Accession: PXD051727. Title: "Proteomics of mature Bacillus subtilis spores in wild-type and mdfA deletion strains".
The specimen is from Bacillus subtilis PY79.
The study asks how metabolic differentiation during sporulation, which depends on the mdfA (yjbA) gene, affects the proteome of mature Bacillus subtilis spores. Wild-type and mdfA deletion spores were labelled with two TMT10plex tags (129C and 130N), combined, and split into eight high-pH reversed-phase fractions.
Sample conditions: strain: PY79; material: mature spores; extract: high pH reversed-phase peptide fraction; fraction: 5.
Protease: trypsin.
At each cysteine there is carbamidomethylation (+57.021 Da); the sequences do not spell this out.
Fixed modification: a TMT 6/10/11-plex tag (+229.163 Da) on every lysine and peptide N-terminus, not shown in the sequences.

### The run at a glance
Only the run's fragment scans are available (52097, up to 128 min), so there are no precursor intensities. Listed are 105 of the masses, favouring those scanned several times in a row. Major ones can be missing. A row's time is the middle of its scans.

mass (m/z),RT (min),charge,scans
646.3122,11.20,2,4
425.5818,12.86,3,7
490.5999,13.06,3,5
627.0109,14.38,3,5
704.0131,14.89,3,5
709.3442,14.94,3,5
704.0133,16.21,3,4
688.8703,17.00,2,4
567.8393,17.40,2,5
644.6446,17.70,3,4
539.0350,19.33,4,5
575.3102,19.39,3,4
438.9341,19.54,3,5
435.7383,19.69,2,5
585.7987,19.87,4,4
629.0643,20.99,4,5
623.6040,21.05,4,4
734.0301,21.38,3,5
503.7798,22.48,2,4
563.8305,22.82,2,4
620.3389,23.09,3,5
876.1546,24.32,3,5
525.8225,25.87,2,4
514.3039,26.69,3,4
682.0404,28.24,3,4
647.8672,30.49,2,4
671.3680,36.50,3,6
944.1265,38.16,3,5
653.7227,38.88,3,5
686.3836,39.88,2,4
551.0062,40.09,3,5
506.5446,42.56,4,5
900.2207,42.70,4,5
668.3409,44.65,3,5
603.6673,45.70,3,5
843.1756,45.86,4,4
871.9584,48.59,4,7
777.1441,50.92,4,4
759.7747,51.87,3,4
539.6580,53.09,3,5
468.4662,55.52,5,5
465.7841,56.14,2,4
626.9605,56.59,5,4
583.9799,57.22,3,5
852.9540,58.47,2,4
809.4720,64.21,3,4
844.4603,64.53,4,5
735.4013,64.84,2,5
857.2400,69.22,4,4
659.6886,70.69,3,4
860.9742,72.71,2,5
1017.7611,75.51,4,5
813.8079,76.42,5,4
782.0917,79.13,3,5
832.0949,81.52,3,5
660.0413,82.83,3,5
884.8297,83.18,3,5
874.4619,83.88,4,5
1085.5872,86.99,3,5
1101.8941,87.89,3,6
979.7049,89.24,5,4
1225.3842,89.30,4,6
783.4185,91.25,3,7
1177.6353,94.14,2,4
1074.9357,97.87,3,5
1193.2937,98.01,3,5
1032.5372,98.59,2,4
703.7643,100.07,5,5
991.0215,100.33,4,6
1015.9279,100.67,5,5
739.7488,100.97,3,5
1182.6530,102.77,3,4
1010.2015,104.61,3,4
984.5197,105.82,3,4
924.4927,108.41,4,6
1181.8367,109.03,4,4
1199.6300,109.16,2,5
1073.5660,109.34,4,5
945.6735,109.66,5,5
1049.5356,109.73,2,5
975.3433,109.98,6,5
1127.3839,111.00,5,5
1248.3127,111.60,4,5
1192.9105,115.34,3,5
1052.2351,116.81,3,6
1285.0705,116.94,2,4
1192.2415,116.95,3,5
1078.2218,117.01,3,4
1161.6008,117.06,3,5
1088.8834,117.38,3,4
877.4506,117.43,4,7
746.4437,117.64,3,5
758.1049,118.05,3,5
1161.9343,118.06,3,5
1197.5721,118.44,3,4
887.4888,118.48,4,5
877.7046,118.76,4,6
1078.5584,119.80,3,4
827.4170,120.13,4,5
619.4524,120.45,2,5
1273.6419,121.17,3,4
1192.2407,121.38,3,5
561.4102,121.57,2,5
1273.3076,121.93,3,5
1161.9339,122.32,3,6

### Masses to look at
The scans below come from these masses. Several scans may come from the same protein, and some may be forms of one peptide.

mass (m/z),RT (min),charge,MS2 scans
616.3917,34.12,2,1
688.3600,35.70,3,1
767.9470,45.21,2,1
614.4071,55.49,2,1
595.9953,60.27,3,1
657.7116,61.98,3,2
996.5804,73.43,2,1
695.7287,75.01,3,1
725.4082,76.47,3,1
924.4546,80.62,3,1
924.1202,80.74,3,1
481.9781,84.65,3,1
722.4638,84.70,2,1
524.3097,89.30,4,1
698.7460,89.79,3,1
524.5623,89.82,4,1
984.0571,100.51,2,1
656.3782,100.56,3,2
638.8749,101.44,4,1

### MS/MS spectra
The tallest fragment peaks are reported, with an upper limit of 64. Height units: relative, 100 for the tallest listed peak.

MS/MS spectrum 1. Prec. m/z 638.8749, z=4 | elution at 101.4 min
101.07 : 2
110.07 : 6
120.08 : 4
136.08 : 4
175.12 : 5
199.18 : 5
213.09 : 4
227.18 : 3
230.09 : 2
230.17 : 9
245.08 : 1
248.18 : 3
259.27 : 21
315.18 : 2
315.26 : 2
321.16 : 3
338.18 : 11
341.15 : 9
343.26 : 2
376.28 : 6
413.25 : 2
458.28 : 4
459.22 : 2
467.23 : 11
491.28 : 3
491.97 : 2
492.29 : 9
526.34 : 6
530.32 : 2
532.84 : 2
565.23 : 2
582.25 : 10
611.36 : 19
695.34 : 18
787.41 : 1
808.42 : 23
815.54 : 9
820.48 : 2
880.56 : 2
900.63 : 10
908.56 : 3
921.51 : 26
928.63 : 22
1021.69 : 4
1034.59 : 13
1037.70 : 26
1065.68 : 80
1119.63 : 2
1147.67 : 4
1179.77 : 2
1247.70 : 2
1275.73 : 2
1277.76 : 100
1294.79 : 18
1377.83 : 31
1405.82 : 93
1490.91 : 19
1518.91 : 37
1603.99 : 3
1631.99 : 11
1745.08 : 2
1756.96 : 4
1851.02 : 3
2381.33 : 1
Assignment: IDKIHPDQLLLLIDEYR
Confidence: high
From: GTPase Era (era, P42182)
Assigned peaks:
101.07: imm(Q)
110.07: imm(H)
136.08: imm(Y)
175.12: y1
199.18: LL-CO internal
213.09: PD internal
227.18: LL internal
230.17: cleaved tag
245.08: DE internal
315.26: a1
321.16: y2-NH3
338.18: y2
341.15: PDQ internal
343.26: b1
458.28: b2
467.23: y3
565.23: y4-NH3
582.25: y4
695.34: y5
808.42: y6
815.54: b3
900.63: a4
921.51: y7
928.63: b4
1034.59: y8
1037.70: a5
1065.68: b5
1147.67: y9
1275.73: y10
1277.76: b7
1377.83: a8
1405.82: b8
1490.91: a9
1518.91: b9
1603.99: a10
1631.99: b10
1745.08: b11

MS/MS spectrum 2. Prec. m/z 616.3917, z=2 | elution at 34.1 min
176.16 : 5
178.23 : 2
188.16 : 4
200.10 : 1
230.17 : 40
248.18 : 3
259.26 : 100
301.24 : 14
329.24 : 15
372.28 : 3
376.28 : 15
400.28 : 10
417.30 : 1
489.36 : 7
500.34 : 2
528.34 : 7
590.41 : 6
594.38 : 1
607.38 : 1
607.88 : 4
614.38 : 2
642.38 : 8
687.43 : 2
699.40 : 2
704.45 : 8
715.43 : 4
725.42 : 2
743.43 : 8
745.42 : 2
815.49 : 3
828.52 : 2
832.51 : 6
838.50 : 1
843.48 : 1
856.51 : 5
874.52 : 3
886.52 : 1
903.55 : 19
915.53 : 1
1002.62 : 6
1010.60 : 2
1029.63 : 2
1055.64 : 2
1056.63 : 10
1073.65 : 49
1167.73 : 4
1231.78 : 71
Assignment: VAQNTLK
Confidence: high
From: GTPase Era (era, P42182)
Assigned peaks:
230.17: cleaved tag
301.24: a1
329.24: b1
372.28: a2
376.28: y1
400.28: b2
489.36: y2
500.34: a3
528.34: b3
590.41: y3
607.88: parent-NH3²⁺
614.38: a4
642.38: b4
687.43: y4-NH3
704.45: y4
715.43: a5
725.42: b5-H2O
743.43: b5
815.49: y5-NH3
828.52: a6
832.51: y5
838.50: b6-H2O
856.51: b6
886.52: y6-NH3
903.55: y6
1231.78: parent

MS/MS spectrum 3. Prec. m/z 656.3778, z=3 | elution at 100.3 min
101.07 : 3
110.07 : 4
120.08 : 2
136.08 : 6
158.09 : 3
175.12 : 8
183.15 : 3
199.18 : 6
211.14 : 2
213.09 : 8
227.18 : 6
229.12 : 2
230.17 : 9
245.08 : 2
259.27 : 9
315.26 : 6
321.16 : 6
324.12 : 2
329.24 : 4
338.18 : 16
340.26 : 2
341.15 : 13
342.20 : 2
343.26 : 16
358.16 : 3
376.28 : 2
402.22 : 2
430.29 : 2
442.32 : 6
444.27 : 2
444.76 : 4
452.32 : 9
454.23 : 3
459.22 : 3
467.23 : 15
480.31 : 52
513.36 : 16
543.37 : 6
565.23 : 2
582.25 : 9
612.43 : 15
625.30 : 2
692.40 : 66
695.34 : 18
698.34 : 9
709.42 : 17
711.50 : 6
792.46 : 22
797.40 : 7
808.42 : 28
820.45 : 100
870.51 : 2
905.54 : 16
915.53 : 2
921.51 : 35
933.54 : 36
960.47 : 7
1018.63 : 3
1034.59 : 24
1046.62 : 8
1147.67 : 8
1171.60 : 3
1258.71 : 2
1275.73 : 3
Relative to scan 1, the neutral mass is about 585.36 Da lighter. The peaks in common include scan 1's y3, y4, y5, y6, y7, y8, y9 and y10. Shifted by that mass: scan 1's b5 to 480.31 (b2 here), b7 to 692.40 (b4 here), b8 to 820.45 (b5 here), b9 to 933.54 (b6 here), b10 to 1046.62 (b7 here).
Assignment: IHPDQLLLLIDEYR
Confidence: high
From: GTPase Era (era, P42182)
Assigned peaks:
101.07: imm(Q)
110.07: imm(H)
136.08: imm(Y)
158.09: y1-NH3
175.12: y1
199.18: LL-CO internal
213.09: PD internal
227.18: LL internal
229.12: ID internal
230.17: cleaved tag
245.08: DE internal
315.26: a1
321.16: y2-NH3
338.18: y2
340.26: LLL internal
341.15: PDQ internal
342.20: LID internal
343.26: b1
358.16: IDE internal
402.22: b5-NH3²⁺
452.32: a2
454.23: PDQL internal
467.23: y3
480.31: b2
565.23: y4-NH3
582.25: y4
692.40: b4
695.34: y5
792.46: a5
808.42: y6
820.45: b5
905.54: a6
915.53: b6-H2O
921.51: y7
933.54: b6
1018.63: a7
1034.59: y8
1046.62: b7
1147.67: y9
1258.71: y10-NH3
1275.73: y10

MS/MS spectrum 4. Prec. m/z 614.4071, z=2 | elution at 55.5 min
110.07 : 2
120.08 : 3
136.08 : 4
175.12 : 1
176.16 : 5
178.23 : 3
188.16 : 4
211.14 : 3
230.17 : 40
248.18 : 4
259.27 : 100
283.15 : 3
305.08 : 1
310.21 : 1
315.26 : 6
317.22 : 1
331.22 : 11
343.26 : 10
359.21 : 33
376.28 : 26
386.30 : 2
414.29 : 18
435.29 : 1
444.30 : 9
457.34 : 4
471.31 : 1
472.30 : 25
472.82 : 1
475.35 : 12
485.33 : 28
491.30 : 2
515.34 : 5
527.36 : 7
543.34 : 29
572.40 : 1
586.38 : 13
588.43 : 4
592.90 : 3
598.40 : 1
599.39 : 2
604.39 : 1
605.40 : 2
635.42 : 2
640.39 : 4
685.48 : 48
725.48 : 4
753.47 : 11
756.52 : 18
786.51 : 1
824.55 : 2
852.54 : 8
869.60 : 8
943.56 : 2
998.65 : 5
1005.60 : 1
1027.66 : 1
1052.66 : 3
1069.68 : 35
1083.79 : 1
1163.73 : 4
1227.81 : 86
Assignment: EIAPLVK
Confidence: high
From: Probable ribosomal RNA small subunit methyltransferase B (rsmB, P94464)
Assigned peaks:
230.17: cleaved tag
310.21: PLV internal
331.22: a1
359.21: b1
376.28: y1
444.30: a2
457.34: y2-H2O
472.30: b2
475.35: y2
515.34: a3
543.34: b3
588.43: y3
605.40: parent-H2O²⁺
640.39: b4
685.48: y4
725.48: a5
753.47: b5
756.52: y5
824.55: a6
852.54: b6
869.60: y6
1227.81: parent

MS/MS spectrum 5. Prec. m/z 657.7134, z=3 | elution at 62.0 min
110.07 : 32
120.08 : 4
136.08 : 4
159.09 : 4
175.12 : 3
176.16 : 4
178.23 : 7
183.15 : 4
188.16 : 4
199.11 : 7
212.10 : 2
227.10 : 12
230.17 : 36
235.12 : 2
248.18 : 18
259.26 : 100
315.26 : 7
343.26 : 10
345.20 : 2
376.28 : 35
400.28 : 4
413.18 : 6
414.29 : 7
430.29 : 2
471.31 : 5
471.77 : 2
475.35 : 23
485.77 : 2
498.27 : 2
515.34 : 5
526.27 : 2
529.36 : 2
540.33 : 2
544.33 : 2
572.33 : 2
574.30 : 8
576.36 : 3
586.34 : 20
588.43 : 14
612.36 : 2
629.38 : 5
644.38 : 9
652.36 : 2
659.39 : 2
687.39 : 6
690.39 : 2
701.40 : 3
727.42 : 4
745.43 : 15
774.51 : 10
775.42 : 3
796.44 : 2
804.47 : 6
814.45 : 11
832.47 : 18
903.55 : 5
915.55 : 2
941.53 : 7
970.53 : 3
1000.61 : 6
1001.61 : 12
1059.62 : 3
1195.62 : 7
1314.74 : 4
Assignment: LATETSHPEWLVK isolated at M+2
Confidence: high
From: Probable ribosomal RNA small subunit methyltransferase B (rsmB, P94464)
Assigned peaks:
110.07: imm(H)
159.09: imm(W)
230.17: cleaved tag
315.26: a1
343.26: b1
376.28: y1
413.18: PEW internal
414.29: b2
475.35: y2
515.34: b3
526.27: PEWL internal
588.43: y3
644.38: b4
727.42: b5-H2O
745.43: b5
774.51: y4
804.47: a6
814.45: b6-H2O
832.47: b6
903.55: y5
1000.61: y6
1001.61: y6 iso1
1195.62: b9

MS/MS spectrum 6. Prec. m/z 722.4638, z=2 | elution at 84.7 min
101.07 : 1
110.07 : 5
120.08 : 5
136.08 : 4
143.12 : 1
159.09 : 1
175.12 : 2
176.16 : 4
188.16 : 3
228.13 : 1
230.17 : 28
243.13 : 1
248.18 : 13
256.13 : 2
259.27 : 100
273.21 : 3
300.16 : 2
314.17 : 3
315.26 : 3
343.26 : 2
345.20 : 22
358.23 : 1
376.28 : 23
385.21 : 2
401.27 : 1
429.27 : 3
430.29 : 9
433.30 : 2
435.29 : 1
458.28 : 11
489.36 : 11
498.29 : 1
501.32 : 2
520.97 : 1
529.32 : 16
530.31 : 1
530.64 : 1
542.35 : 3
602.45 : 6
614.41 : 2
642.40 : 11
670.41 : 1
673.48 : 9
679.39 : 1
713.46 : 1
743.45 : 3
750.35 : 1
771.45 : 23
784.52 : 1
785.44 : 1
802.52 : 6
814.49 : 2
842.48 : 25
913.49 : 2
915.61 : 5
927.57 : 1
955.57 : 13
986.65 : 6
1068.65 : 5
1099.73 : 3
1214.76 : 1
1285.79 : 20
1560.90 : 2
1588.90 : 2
Assignment: DIALEALIK
Confidence: high
From: Probable ribosomal RNA small subunit methyltransferase B (rsmB, P94464)
Assigned peaks:
230.17: cleaved tag
243.13: LE internal
314.17: ALE internal
345.20: b1
376.28: y1
385.21: ALEA internal
430.29: a2
458.28: b2
489.36: y2
501.32: a3
529.32: b3
602.45: y3
614.41: a4
642.40: b4
673.48: y4
713.46: parent-H2O²⁺
743.45: a5
771.45: b5
784.52: y5-H2O
802.52: y5
814.49: a6
842.48: b6
915.61: y6
927.57: a7
955.57: b7
986.65: y7
1068.65: b8
1099.73: y8

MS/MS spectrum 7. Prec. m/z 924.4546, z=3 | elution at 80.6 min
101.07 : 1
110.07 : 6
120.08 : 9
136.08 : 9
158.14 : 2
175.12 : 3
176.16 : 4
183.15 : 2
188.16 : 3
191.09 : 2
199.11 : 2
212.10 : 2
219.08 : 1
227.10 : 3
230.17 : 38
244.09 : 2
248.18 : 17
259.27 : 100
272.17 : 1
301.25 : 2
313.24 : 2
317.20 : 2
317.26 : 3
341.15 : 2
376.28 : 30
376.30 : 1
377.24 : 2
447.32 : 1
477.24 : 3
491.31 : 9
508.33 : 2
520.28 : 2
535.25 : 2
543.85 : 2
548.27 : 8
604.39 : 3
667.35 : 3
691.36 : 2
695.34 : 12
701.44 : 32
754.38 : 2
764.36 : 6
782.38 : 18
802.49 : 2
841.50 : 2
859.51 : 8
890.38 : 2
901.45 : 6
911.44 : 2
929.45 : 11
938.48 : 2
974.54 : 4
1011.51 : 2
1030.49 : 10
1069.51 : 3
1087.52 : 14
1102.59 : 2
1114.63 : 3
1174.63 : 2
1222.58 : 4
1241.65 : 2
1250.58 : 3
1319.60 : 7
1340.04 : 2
Assignment: SCAFSFTGYSLM(+15.99)AQDGTPLDK isolated at M+1
Confidence: high
From: Putative teichuronic acid biosynthesis glycosyltransferase TuaG (tuaG, O32268)
Assigned peaks:
101.07: imm(Q)
120.08: imm(F)
136.08: imm(Y)
191.09: M(+15.99)A-CO internal
199.11: TP internal
219.08: M(+15.99)A internal
230.17: cleaved tag
244.09: QD internal
317.20: b1
376.28: y1
477.24: b2
491.31: y2
520.28: a3
548.27: b3
604.39: y3
667.35: a4
695.34: b4
701.44: y4
754.38: a5
764.36: b5-H2O
782.38: b5
802.49: y5
841.50: y6-H2O
859.51: y6
901.45: a6
911.44: b6-H2O
929.45: b6
974.54: y7
1030.49: b7
1069.51: b8-H2O
1087.52: b8
1102.59: y8
1222.58: a9
1250.58: b9
1319.60: b10-H2O

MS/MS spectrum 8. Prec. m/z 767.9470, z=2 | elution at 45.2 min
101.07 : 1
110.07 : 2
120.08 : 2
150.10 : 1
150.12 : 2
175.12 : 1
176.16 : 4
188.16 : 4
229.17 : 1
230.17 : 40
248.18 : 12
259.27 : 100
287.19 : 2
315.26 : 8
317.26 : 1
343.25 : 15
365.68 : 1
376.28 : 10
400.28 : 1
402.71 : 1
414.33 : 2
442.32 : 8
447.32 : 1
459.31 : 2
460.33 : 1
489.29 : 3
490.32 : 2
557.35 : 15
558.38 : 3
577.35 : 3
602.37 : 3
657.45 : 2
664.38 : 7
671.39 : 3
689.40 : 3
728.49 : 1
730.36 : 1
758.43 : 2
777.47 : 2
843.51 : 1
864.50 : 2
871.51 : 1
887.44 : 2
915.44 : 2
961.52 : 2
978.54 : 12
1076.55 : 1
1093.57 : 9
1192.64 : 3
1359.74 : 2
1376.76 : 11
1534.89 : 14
Assignment: LVN(+0.98)NSISSNK
Confidence: high
From: Putative teichuronic acid biosynthesis glycosyltransferase TuaG (tuaG, O32268)
Assigned peaks:
230.17: cleaved tag
315.26: a1
343.25: b1
376.28: y1
414.33: a2
442.32: b2
490.32: y2
557.35: b3
577.35: y3
664.38: y4
671.39: b4
758.43: b5
777.47: y5
843.51: a6
864.50: y6
871.51: b6
961.52: y7-NH3
978.54: y7
1076.55: y8-NH3
1093.57: y8
1192.64: y9
1534.89: parent

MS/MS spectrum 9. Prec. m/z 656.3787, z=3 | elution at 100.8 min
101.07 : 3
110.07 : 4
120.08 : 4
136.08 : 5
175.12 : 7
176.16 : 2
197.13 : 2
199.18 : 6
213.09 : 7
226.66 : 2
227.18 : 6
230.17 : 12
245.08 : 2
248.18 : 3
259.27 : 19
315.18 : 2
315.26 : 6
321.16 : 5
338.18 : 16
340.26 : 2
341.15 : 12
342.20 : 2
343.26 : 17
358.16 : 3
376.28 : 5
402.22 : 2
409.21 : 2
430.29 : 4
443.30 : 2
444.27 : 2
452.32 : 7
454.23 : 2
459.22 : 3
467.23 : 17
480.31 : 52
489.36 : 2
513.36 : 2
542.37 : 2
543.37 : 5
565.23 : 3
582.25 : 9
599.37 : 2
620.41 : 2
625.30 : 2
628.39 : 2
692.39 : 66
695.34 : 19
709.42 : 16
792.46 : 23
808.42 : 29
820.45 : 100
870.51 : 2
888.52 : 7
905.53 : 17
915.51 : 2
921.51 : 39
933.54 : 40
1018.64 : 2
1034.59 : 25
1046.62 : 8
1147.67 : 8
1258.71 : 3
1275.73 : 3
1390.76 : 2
The same precursor as scan 3. Shared peaks include that scan's y3, y4, y5, y6, y7, y8, y9 and y10.
Assignment: IHPDQLLLLIDEYR
Confidence: high
From: GTPase Era (era, P42182)
Assigned peaks:
101.07: imm(Q)
110.07: imm(H)
136.08: imm(Y)
175.12: y1
199.18: LL-CO internal
213.09: PD internal
227.18: LL internal
230.17: cleaved tag
245.08: DE internal
315.26: a1
321.16: y2-NH3
338.18: y2
340.26: LLL internal
341.15: PDQ internal
342.20: LID internal
343.26: b1
358.16: IDE internal
402.22: b5-NH3²⁺
452.32: a2
454.23: PDQL internal
467.23: y3
480.31: b2
565.23: y4-NH3
582.25: y4
692.39: b4
695.34: y5
792.46: a5
808.42: y6
820.45: b5
921.51: y7
933.54: b6
1034.59: y8
1046.62: b7
1147.67: y9
1258.71: y10-NH3
1275.73: y10
1390.76: y11

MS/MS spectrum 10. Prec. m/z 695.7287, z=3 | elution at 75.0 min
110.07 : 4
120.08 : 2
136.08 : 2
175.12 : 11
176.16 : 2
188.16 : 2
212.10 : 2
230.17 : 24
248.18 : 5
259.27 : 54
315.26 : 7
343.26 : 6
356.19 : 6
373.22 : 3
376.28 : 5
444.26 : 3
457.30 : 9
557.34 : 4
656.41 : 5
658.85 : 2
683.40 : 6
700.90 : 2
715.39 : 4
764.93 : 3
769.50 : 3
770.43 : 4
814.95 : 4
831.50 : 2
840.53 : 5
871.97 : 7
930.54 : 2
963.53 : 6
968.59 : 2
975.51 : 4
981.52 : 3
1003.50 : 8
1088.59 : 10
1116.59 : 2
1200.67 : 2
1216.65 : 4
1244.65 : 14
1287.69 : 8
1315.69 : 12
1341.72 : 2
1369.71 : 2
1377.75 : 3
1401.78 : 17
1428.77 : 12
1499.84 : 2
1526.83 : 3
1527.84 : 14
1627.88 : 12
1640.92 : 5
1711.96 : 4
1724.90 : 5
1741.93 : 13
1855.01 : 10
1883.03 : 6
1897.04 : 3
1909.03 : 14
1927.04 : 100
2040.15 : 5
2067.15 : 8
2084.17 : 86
Assignment: unassigned

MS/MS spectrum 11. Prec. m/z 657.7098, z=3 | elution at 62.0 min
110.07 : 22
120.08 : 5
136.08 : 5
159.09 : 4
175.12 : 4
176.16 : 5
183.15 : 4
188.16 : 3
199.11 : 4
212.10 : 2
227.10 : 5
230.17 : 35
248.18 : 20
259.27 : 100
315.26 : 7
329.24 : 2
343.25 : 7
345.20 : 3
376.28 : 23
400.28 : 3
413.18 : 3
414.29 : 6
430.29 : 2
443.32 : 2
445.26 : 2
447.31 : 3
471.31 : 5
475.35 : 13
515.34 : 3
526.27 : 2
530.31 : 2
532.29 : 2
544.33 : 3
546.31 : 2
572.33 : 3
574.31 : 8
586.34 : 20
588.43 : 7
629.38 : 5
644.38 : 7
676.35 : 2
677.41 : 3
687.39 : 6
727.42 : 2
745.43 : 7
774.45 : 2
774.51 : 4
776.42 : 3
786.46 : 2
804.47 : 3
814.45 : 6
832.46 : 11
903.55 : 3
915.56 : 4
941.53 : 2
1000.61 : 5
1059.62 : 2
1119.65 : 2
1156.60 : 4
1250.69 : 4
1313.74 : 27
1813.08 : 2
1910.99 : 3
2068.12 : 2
Assignment: LATETSHPEWLVK isolated at M+2
Confidence: high
From: Probable ribosomal RNA small subunit methyltransferase B (rsmB, P94464)
Assigned peaks:
110.07: imm(H)
159.09: imm(W)
230.17: cleaved tag
315.26: a1
343.25: b1
376.28: y1
413.18: PEW internal
414.29: b2
475.35: y2
515.34: b3
526.27: PEWL internal
588.43: y3
644.38: b4
727.42: b5-H2O
745.43: b5
774.51: y4
804.47: a6
814.45: b6-H2O
832.46: b6
903.55: y5
1000.61: y6
1119.65: y7-H2O

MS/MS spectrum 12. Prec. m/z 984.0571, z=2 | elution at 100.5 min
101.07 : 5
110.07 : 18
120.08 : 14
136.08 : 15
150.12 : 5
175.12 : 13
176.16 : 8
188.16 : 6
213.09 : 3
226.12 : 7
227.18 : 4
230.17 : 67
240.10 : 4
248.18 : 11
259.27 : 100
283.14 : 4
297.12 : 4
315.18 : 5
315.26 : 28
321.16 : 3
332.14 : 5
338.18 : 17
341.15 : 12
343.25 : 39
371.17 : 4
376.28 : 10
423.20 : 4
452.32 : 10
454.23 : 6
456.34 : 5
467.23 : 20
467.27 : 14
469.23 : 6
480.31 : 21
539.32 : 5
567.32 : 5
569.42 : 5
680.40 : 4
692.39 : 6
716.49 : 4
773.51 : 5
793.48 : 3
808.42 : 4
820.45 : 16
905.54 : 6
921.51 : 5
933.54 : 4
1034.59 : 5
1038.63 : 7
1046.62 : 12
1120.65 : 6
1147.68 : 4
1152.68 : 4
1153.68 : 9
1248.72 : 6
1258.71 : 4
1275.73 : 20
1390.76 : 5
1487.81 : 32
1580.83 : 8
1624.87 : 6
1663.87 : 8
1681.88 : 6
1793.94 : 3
Same neutral mass as scan 3, in a different charge state and at about the same time. Recurring here: that scan's y1, y2, y3, y6, y7, y8, y9 and y10.
Assignment: IHPDQLLLLIDEYR
Confidence: fairly high
From: GTPase Era (era, P42182)
Assigned peaks:
101.07: imm(Q)
110.07: imm(H)
136.08: imm(Y)
175.12: y1
213.09: PD internal
227.18: LL internal
230.17: cleaved tag
315.26: a1
321.16: y2-NH3
338.18: y2
341.15: PDQ internal
343.25: b1
452.32: a2
454.23: PDQL internal
467.23: y3
480.31: b2
567.32: PDQLL internal
680.40: PDQLLL internal
692.39: b4
808.42: y6
820.45: b5
905.54: a6
921.51: y7
933.54: b6
1034.59: y8
1046.62: b7
1147.68: y9
1258.71: y10-NH3
1275.73: y10
1390.76: y11
1487.81: y12
1624.87: y13

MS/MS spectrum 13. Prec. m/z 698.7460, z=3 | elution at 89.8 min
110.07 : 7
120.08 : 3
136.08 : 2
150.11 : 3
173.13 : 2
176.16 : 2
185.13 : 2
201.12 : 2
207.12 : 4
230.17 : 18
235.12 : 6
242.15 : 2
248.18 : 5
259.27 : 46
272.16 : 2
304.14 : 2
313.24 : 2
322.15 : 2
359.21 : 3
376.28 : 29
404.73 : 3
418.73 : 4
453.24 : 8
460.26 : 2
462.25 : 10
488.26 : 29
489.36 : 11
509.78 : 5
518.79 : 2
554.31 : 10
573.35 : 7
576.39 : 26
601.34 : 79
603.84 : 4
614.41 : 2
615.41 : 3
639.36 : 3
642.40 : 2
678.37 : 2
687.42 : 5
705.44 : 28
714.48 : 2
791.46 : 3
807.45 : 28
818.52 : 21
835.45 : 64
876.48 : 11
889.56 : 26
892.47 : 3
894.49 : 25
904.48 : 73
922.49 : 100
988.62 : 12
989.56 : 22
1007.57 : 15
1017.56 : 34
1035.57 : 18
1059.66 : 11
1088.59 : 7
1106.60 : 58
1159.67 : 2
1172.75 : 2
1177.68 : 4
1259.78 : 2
Assignment: EEIPHSIAVAIESIK
Confidence: high
From: GTPase Era (era, P42182)
Assigned peaks:
110.07: imm(H)
173.13: SI-CO internal
185.13: IA internal
201.12: SI internal
207.12: PH-CO internal
230.17: cleaved tag
235.12: PH internal
242.15: AVA internal
272.16: SIA internal
304.14: PHS-H2O internal
322.15: PHS internal
359.21: b1
376.28: y1
460.26: a2
488.26: b2
489.36: y2
573.35: a3
576.39: y3
601.34: b3
687.42: y4-H2O
705.44: y4
818.52: y5
835.45: b5
889.56: y6
894.49: a6
904.48: b6-H2O
922.49: b6
988.62: y7
1007.57: a7
1017.56: b7-H2O
1035.57: b7
1059.66: y8
1088.59: b8-H2O
1106.60: b8
1172.75: y9
1259.78: y10

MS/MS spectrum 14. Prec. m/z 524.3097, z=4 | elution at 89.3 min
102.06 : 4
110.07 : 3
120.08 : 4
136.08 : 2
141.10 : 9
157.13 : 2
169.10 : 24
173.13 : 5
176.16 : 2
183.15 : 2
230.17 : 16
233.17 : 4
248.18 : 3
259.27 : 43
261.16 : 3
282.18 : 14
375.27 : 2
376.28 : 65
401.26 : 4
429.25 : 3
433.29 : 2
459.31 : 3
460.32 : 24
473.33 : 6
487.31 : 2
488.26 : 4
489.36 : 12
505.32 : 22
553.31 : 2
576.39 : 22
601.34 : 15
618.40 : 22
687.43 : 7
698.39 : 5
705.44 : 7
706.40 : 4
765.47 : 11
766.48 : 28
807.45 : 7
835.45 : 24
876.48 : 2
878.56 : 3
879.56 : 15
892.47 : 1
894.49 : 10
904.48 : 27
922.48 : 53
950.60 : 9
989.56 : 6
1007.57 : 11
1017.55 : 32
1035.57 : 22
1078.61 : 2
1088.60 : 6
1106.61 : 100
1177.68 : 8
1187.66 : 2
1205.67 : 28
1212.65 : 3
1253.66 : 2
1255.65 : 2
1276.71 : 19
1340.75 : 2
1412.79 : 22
The same neutral mass as scan 13, in a different charge state and at about the same time. Shared peaks include that scan's b5, b6, b7, b8, y1, y2, y3 and y4.
Assignment: EEIPHSIAVAIESIK
Confidence: high
From: GTPase Era (era, P42182)
Assigned peaks:
102.06: imm(E)
110.07: imm(H)
230.17: cleaved tag
376.28: y1
488.26: b2
489.36: y2
576.39: y3
601.34: b3
687.43: y4-H2O
698.39: b4
705.44: y4
835.45: b5
894.49: a6
904.48: b6-H2O
922.48: b6
1007.57: a7
1035.57: b7
1078.61: a8
1088.60: b8-H2O
1106.61: b8
1177.68: a9
1187.66: b9-H2O
1205.67: b9
1276.71: b10

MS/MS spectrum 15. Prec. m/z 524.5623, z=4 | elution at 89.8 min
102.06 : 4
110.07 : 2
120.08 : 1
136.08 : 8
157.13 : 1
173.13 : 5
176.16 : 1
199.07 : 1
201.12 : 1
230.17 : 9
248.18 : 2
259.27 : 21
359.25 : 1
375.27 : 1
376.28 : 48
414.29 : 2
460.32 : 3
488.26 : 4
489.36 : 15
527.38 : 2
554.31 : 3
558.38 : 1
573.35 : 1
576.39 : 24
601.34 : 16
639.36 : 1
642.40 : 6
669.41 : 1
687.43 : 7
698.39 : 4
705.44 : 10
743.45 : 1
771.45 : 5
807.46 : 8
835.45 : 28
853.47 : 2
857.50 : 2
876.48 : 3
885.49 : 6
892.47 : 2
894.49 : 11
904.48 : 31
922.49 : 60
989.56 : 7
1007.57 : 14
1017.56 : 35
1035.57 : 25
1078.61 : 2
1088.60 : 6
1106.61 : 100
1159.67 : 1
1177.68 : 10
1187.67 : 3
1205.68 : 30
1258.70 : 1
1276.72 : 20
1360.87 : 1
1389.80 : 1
Assignment: EEIPHSIAVAIESIK isolated at M+1
Confidence: high
From: GTPase Era (era, P42182)
Assigned peaks:
102.06: imm(E)
110.07: imm(H)
173.13: SI-CO internal
201.12: SI internal
230.17: cleaved tag
359.25: y1-NH3
376.28: y1
488.26: b2
489.36: y2
558.38: y3-H2O
573.35: a3
576.39: y3
601.34: b3
687.43: y4-H2O
698.39: b4
705.44: y4
807.46: a5
835.45: b5
894.49: a6
904.48: b6-H2O
922.49: b6
1007.57: a7
1017.56: b7-H2O
1035.57: b7
1078.61: a8
1088.60: b8-H2O
1106.61: b8
1177.68: a9
1187.67: b9-H2O
1205.68: b9
1258.70: b10-H2O
1276.72: b10
1389.80: b11

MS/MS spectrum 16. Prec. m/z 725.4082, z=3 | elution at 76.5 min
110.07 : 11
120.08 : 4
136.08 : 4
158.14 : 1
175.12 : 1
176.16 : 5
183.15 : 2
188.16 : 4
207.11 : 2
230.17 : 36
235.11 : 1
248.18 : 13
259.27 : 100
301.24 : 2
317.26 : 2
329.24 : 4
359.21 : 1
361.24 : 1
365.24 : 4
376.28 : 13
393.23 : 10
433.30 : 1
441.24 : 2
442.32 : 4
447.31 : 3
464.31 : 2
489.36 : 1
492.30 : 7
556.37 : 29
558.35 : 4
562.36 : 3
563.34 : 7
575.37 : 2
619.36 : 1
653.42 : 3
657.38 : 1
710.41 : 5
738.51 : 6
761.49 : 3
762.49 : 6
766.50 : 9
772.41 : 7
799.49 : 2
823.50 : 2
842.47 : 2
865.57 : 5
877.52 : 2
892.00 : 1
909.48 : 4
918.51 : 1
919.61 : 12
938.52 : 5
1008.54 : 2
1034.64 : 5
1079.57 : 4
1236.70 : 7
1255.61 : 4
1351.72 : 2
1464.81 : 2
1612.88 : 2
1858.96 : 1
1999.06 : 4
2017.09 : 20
Assignment: YVAFLDSDDKWK
Confidence: high
From: Putative teichuronic acid biosynthesis glycosyltransferase TuaG (tuaG, O32268)
Assigned peaks:
120.08: imm(F)
136.08: imm(Y)
230.17: cleaved tag
365.24: a1
376.28: y1
393.23: b1
464.31: a2
492.30: b2
562.36: y2
563.34: b3
710.41: b4
823.50: b5
919.61: y3
938.52: b6
1034.64: y4
1236.70: y6
1255.61: b9
1351.72: y7
1464.81: y8

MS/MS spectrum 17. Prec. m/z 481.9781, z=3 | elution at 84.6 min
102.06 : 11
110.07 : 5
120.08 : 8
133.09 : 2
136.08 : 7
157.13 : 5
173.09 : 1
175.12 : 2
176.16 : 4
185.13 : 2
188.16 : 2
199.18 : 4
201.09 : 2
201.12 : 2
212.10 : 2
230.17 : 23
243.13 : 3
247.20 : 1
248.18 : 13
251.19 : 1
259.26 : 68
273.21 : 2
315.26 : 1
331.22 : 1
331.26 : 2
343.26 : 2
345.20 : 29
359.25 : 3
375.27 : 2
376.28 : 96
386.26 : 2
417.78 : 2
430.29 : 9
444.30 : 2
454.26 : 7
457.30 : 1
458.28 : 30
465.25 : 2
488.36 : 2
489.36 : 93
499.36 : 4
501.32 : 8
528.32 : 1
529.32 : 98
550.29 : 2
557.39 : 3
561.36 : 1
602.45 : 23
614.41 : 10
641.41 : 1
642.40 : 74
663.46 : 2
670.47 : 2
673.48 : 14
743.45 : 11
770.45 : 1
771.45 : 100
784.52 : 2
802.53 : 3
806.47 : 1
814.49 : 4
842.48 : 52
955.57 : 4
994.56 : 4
Same neutral mass as scan 6, at another charge and at about the same time. The peaks in common include that scan's b5, b6, b7, y1, y2, y3, y4 and y5.
Assignment: DIALEALIK
Confidence: high
From: Probable ribosomal RNA small subunit methyltransferase B (rsmB, P94464)
Assigned peaks:
102.06: imm(E)
157.13: IA-CO internal
173.09: EA-CO internal
185.13: IA internal
201.09: EA internal
230.17: cleaved tag
243.13: LE internal
345.20: b1
359.25: y1-NH3
376.28: y1
430.29: a2
458.28: b2
489.36: y2
501.32: a3
529.32: b3
602.45: y3
614.41: a4
642.40: b4
673.48: y4
743.45: a5
771.45: b5
784.52: y5-H2O
802.53: y5
814.49: a6
842.48: b6
955.57: b7

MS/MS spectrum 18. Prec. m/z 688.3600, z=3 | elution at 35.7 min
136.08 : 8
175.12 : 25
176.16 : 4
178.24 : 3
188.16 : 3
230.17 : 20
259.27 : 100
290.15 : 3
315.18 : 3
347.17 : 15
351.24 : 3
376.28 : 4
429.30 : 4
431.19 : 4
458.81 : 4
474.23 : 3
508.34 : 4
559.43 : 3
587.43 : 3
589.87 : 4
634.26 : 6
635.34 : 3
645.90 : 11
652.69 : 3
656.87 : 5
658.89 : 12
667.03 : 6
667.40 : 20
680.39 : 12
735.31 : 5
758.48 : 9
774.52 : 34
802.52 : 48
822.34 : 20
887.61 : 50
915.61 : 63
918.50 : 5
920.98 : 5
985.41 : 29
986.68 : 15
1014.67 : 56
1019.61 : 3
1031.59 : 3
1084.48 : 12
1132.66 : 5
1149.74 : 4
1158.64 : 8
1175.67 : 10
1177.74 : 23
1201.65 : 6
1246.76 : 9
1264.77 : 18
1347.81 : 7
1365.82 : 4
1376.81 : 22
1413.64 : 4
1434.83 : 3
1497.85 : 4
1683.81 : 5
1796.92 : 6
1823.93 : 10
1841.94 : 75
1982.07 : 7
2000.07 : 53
Assignment: KGGTLVYSTCTM(+15.99)DR
Confidence: high
From: Probable ribosomal RNA small subunit methyltransferase B (rsmB, P94464)
Assigned peaks:
136.08: imm(Y)
175.12: y1
230.17: cleaved tag
290.15: y2
351.24: b3²⁺
474.23: y4-CH4SO
559.43: a1
587.43: b1
634.26: y5-CH4SO
667.03: parent-CH4SO³⁺
735.31: y6-CH4SO
774.52: a4
802.52: b4
822.34: y7-CH4SO
887.61: a5
915.61: b5
985.41: y8-CH4SO
986.68: a6
1014.67: b6
1084.48: y9-CH4SO
1149.74: a7
1177.74: b7
1246.76: b8-H2O
1264.77: b8
1347.81: b9-H2O
1365.82: b9

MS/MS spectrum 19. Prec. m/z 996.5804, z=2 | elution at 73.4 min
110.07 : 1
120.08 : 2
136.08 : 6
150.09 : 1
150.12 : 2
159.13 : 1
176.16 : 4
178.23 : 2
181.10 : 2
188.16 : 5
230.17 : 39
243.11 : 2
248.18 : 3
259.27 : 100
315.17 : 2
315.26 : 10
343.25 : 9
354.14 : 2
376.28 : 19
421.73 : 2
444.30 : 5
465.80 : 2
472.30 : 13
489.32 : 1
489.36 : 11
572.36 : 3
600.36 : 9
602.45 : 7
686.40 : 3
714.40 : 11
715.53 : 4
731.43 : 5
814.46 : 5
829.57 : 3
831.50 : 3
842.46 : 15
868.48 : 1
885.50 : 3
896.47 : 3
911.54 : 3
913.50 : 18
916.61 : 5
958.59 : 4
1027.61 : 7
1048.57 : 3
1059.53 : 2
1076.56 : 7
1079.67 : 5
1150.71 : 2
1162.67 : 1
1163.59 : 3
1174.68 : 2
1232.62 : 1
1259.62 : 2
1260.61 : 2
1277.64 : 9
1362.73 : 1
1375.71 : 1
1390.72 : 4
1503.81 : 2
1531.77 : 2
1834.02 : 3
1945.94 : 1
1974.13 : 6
Assignment: LEQNQAYSNLLLK
Confidence: high
From: Probable ribosomal RNA small subunit methyltransferase B (rsmB, P94464)
Assigned peaks:
136.08: imm(Y)
230.17: cleaved tag
243.11: QN internal
315.17: SNL internal
315.26: a1
343.25: b1
376.28: y1
444.30: a2
472.30: b2
489.36: y2
572.36: a3
600.36: b3
602.45: y3
686.40: a4
714.40: b4
715.53: y4
814.46: a5
829.57: y5
842.46: b5
885.50: a6
896.47: b6-NH3
913.50: b6
916.61: y6
1048.57: a7
1059.53: b7-NH3
1076.56: b7
1079.67: y7
1150.71: y8
1163.59: b8
1259.62: b9-H2O
1260.61: b9-NH3
1277.64: b9
1362.73: a10
1390.72: b10
1503.81: b11

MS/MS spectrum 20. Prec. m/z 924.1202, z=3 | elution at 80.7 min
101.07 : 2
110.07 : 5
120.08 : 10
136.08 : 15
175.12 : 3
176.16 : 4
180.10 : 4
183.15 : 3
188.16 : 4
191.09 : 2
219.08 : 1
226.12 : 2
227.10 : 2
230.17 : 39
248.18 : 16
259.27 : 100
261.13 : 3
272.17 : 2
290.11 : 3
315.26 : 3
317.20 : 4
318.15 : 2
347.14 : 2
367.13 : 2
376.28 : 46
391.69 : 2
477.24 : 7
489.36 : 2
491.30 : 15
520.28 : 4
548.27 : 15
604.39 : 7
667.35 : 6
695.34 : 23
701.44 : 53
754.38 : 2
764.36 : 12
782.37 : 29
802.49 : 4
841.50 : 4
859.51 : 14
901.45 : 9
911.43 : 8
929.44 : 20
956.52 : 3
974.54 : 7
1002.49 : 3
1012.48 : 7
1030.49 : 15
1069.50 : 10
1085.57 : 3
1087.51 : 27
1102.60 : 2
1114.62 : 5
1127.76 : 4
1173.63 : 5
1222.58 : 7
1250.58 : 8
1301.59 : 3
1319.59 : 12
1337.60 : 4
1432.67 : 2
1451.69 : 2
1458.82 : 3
Assignment: SCAFSFTGYSLM(+15.99)AQDGTPLDK
Confidence: high
From: Putative teichuronic acid biosynthesis glycosyltransferase TuaG (tuaG, O32268)
Assigned peaks:
101.07: imm(Q)
120.08: imm(F)
136.08: imm(Y)
191.09: M(+15.99)A-CO internal
219.08: M(+15.99)A internal
230.17: cleaved tag
261.13: LM(+15.99) internal
317.20: b1
347.14: M(+15.99)AQ internal
376.28: y1
477.24: b2
491.30: y2
520.28: a3
548.27: b3
604.39: y3
667.35: a4
695.34: b4
701.44: y4
754.38: a5
764.36: b5-H2O
782.37: b5
802.49: y5
841.50: y6-H2O
859.51: y6
901.45: a6
911.43: b6-H2O
929.44: b6
956.52: y7-H2O
974.54: y7
1002.49: a7
1012.48: b7-H2O
1030.49: b7
1069.50: b8-H2O
1085.57: y8-NH3
1087.51: b8
1102.60: y8
1173.63: y9
1222.58: a9
1250.58: b9
1319.59: b10-H2O
1337.60: b10
1432.67: b11-H2O

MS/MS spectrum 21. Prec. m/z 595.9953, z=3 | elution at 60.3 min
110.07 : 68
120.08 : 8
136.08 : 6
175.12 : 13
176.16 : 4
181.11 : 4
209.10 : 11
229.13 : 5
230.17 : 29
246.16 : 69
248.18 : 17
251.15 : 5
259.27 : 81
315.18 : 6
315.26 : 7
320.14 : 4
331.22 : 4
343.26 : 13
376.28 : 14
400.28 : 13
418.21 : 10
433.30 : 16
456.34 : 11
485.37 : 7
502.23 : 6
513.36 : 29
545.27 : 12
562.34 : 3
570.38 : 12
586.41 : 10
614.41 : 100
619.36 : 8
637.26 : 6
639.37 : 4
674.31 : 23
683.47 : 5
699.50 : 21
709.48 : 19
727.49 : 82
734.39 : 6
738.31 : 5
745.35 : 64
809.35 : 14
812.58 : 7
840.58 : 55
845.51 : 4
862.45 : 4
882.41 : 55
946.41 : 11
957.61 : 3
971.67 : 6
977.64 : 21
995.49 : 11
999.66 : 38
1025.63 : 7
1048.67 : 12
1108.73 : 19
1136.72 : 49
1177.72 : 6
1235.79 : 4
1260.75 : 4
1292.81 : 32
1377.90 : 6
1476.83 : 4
Assignment: LGLTIIHAETM(+15.99)DAR
Confidence: high
From: Probable ribosomal RNA small subunit methyltransferase B (rsmB, P94464)
Assigned peaks:
110.07: imm(H)
175.12: y1
181.11: HA-CO internal
209.10: HA internal
229.13: y2-NH3
230.17: cleaved tag
246.16: y2
251.15: IH internal
315.26: a1
343.26: b1
400.28: b2
485.37: a3
513.36: b3
545.27: y5-CH4SO
586.41: a4
614.41: b4
674.31: y6-CH4SO
699.50: a5
709.48: b5-H2O
727.49: b5
738.31: y6
745.35: y7-CH4SO
809.35: y7
812.58: a6
840.58: b6
882.41: y8-CH4SO
946.41: y8
977.64: b7
995.49: y9-CH4SO
1048.67: b8
1177.72: b9
1260.75: b10-H2O
1476.83: b12-CH4SO

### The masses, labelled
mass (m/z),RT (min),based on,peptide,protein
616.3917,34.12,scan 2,VAQNTLK,era
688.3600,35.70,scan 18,KGGTLVYSTCTM(+15.99)DR,rsmB
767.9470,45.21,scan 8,LVN(+0.98)NSISSNK,tuaG
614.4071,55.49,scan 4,EIAPLVK,rsmB
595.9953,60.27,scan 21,LGLTIIHAETM(+15.99)DAR,rsmB
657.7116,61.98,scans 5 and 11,LATETSHPEWLVK isolated at M+2,rsmB
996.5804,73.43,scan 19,LEQNQAYSNLLLK,rsmB
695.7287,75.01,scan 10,unassigned,-
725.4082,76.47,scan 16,YVAFLDSDDKWK,tuaG
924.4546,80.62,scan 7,SCAFSFTGYSLM(+15.99)AQDGTPLDK isolated at M+1,tuaG
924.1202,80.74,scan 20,SCAFSFTGYSLM(+15.99)AQDGTPLDK,tuaG
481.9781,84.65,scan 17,DIALEALIK,rsmB
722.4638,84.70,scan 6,DIALEALIK,rsmB
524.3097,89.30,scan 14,EEIPHSIAVAIESIK,era
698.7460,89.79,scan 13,EEIPHSIAVAIESIK,era
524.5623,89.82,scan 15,EEIPHSIAVAIESIK isolated at M+1,era
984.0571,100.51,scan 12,IHPDQLLLLIDEYR,era
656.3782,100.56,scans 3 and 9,IHPDQLLLLIDEYR,era
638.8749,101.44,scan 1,IDKIHPDQLLLLIDEYR,era

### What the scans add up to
- Scans 1, 2, 3, 9, 12, 13, 14 and 15: 4 peptides of GTPase Era (era, P42182). These scans cover residues 80-86, 126-142 and 207-221 of its 301 residues.
- Scans 4, 5, 6, 11, 17, 18, 19 and 21: 6 peptides of Probable ribosomal RNA small subunit methyltransferase B (rsmB, P94464). These scans cover residues 8-29, 144-156, 299-312 and 366-386 of its 447 residues.
- Scans 7, 8, 16 and 20: 3 peptides of Putative teichuronic acid biosynthesis glycosyltransferase TuaG (tuaG, O32268). These scans cover residues 89-100, 115-135 and 205-214 of its 252 residues.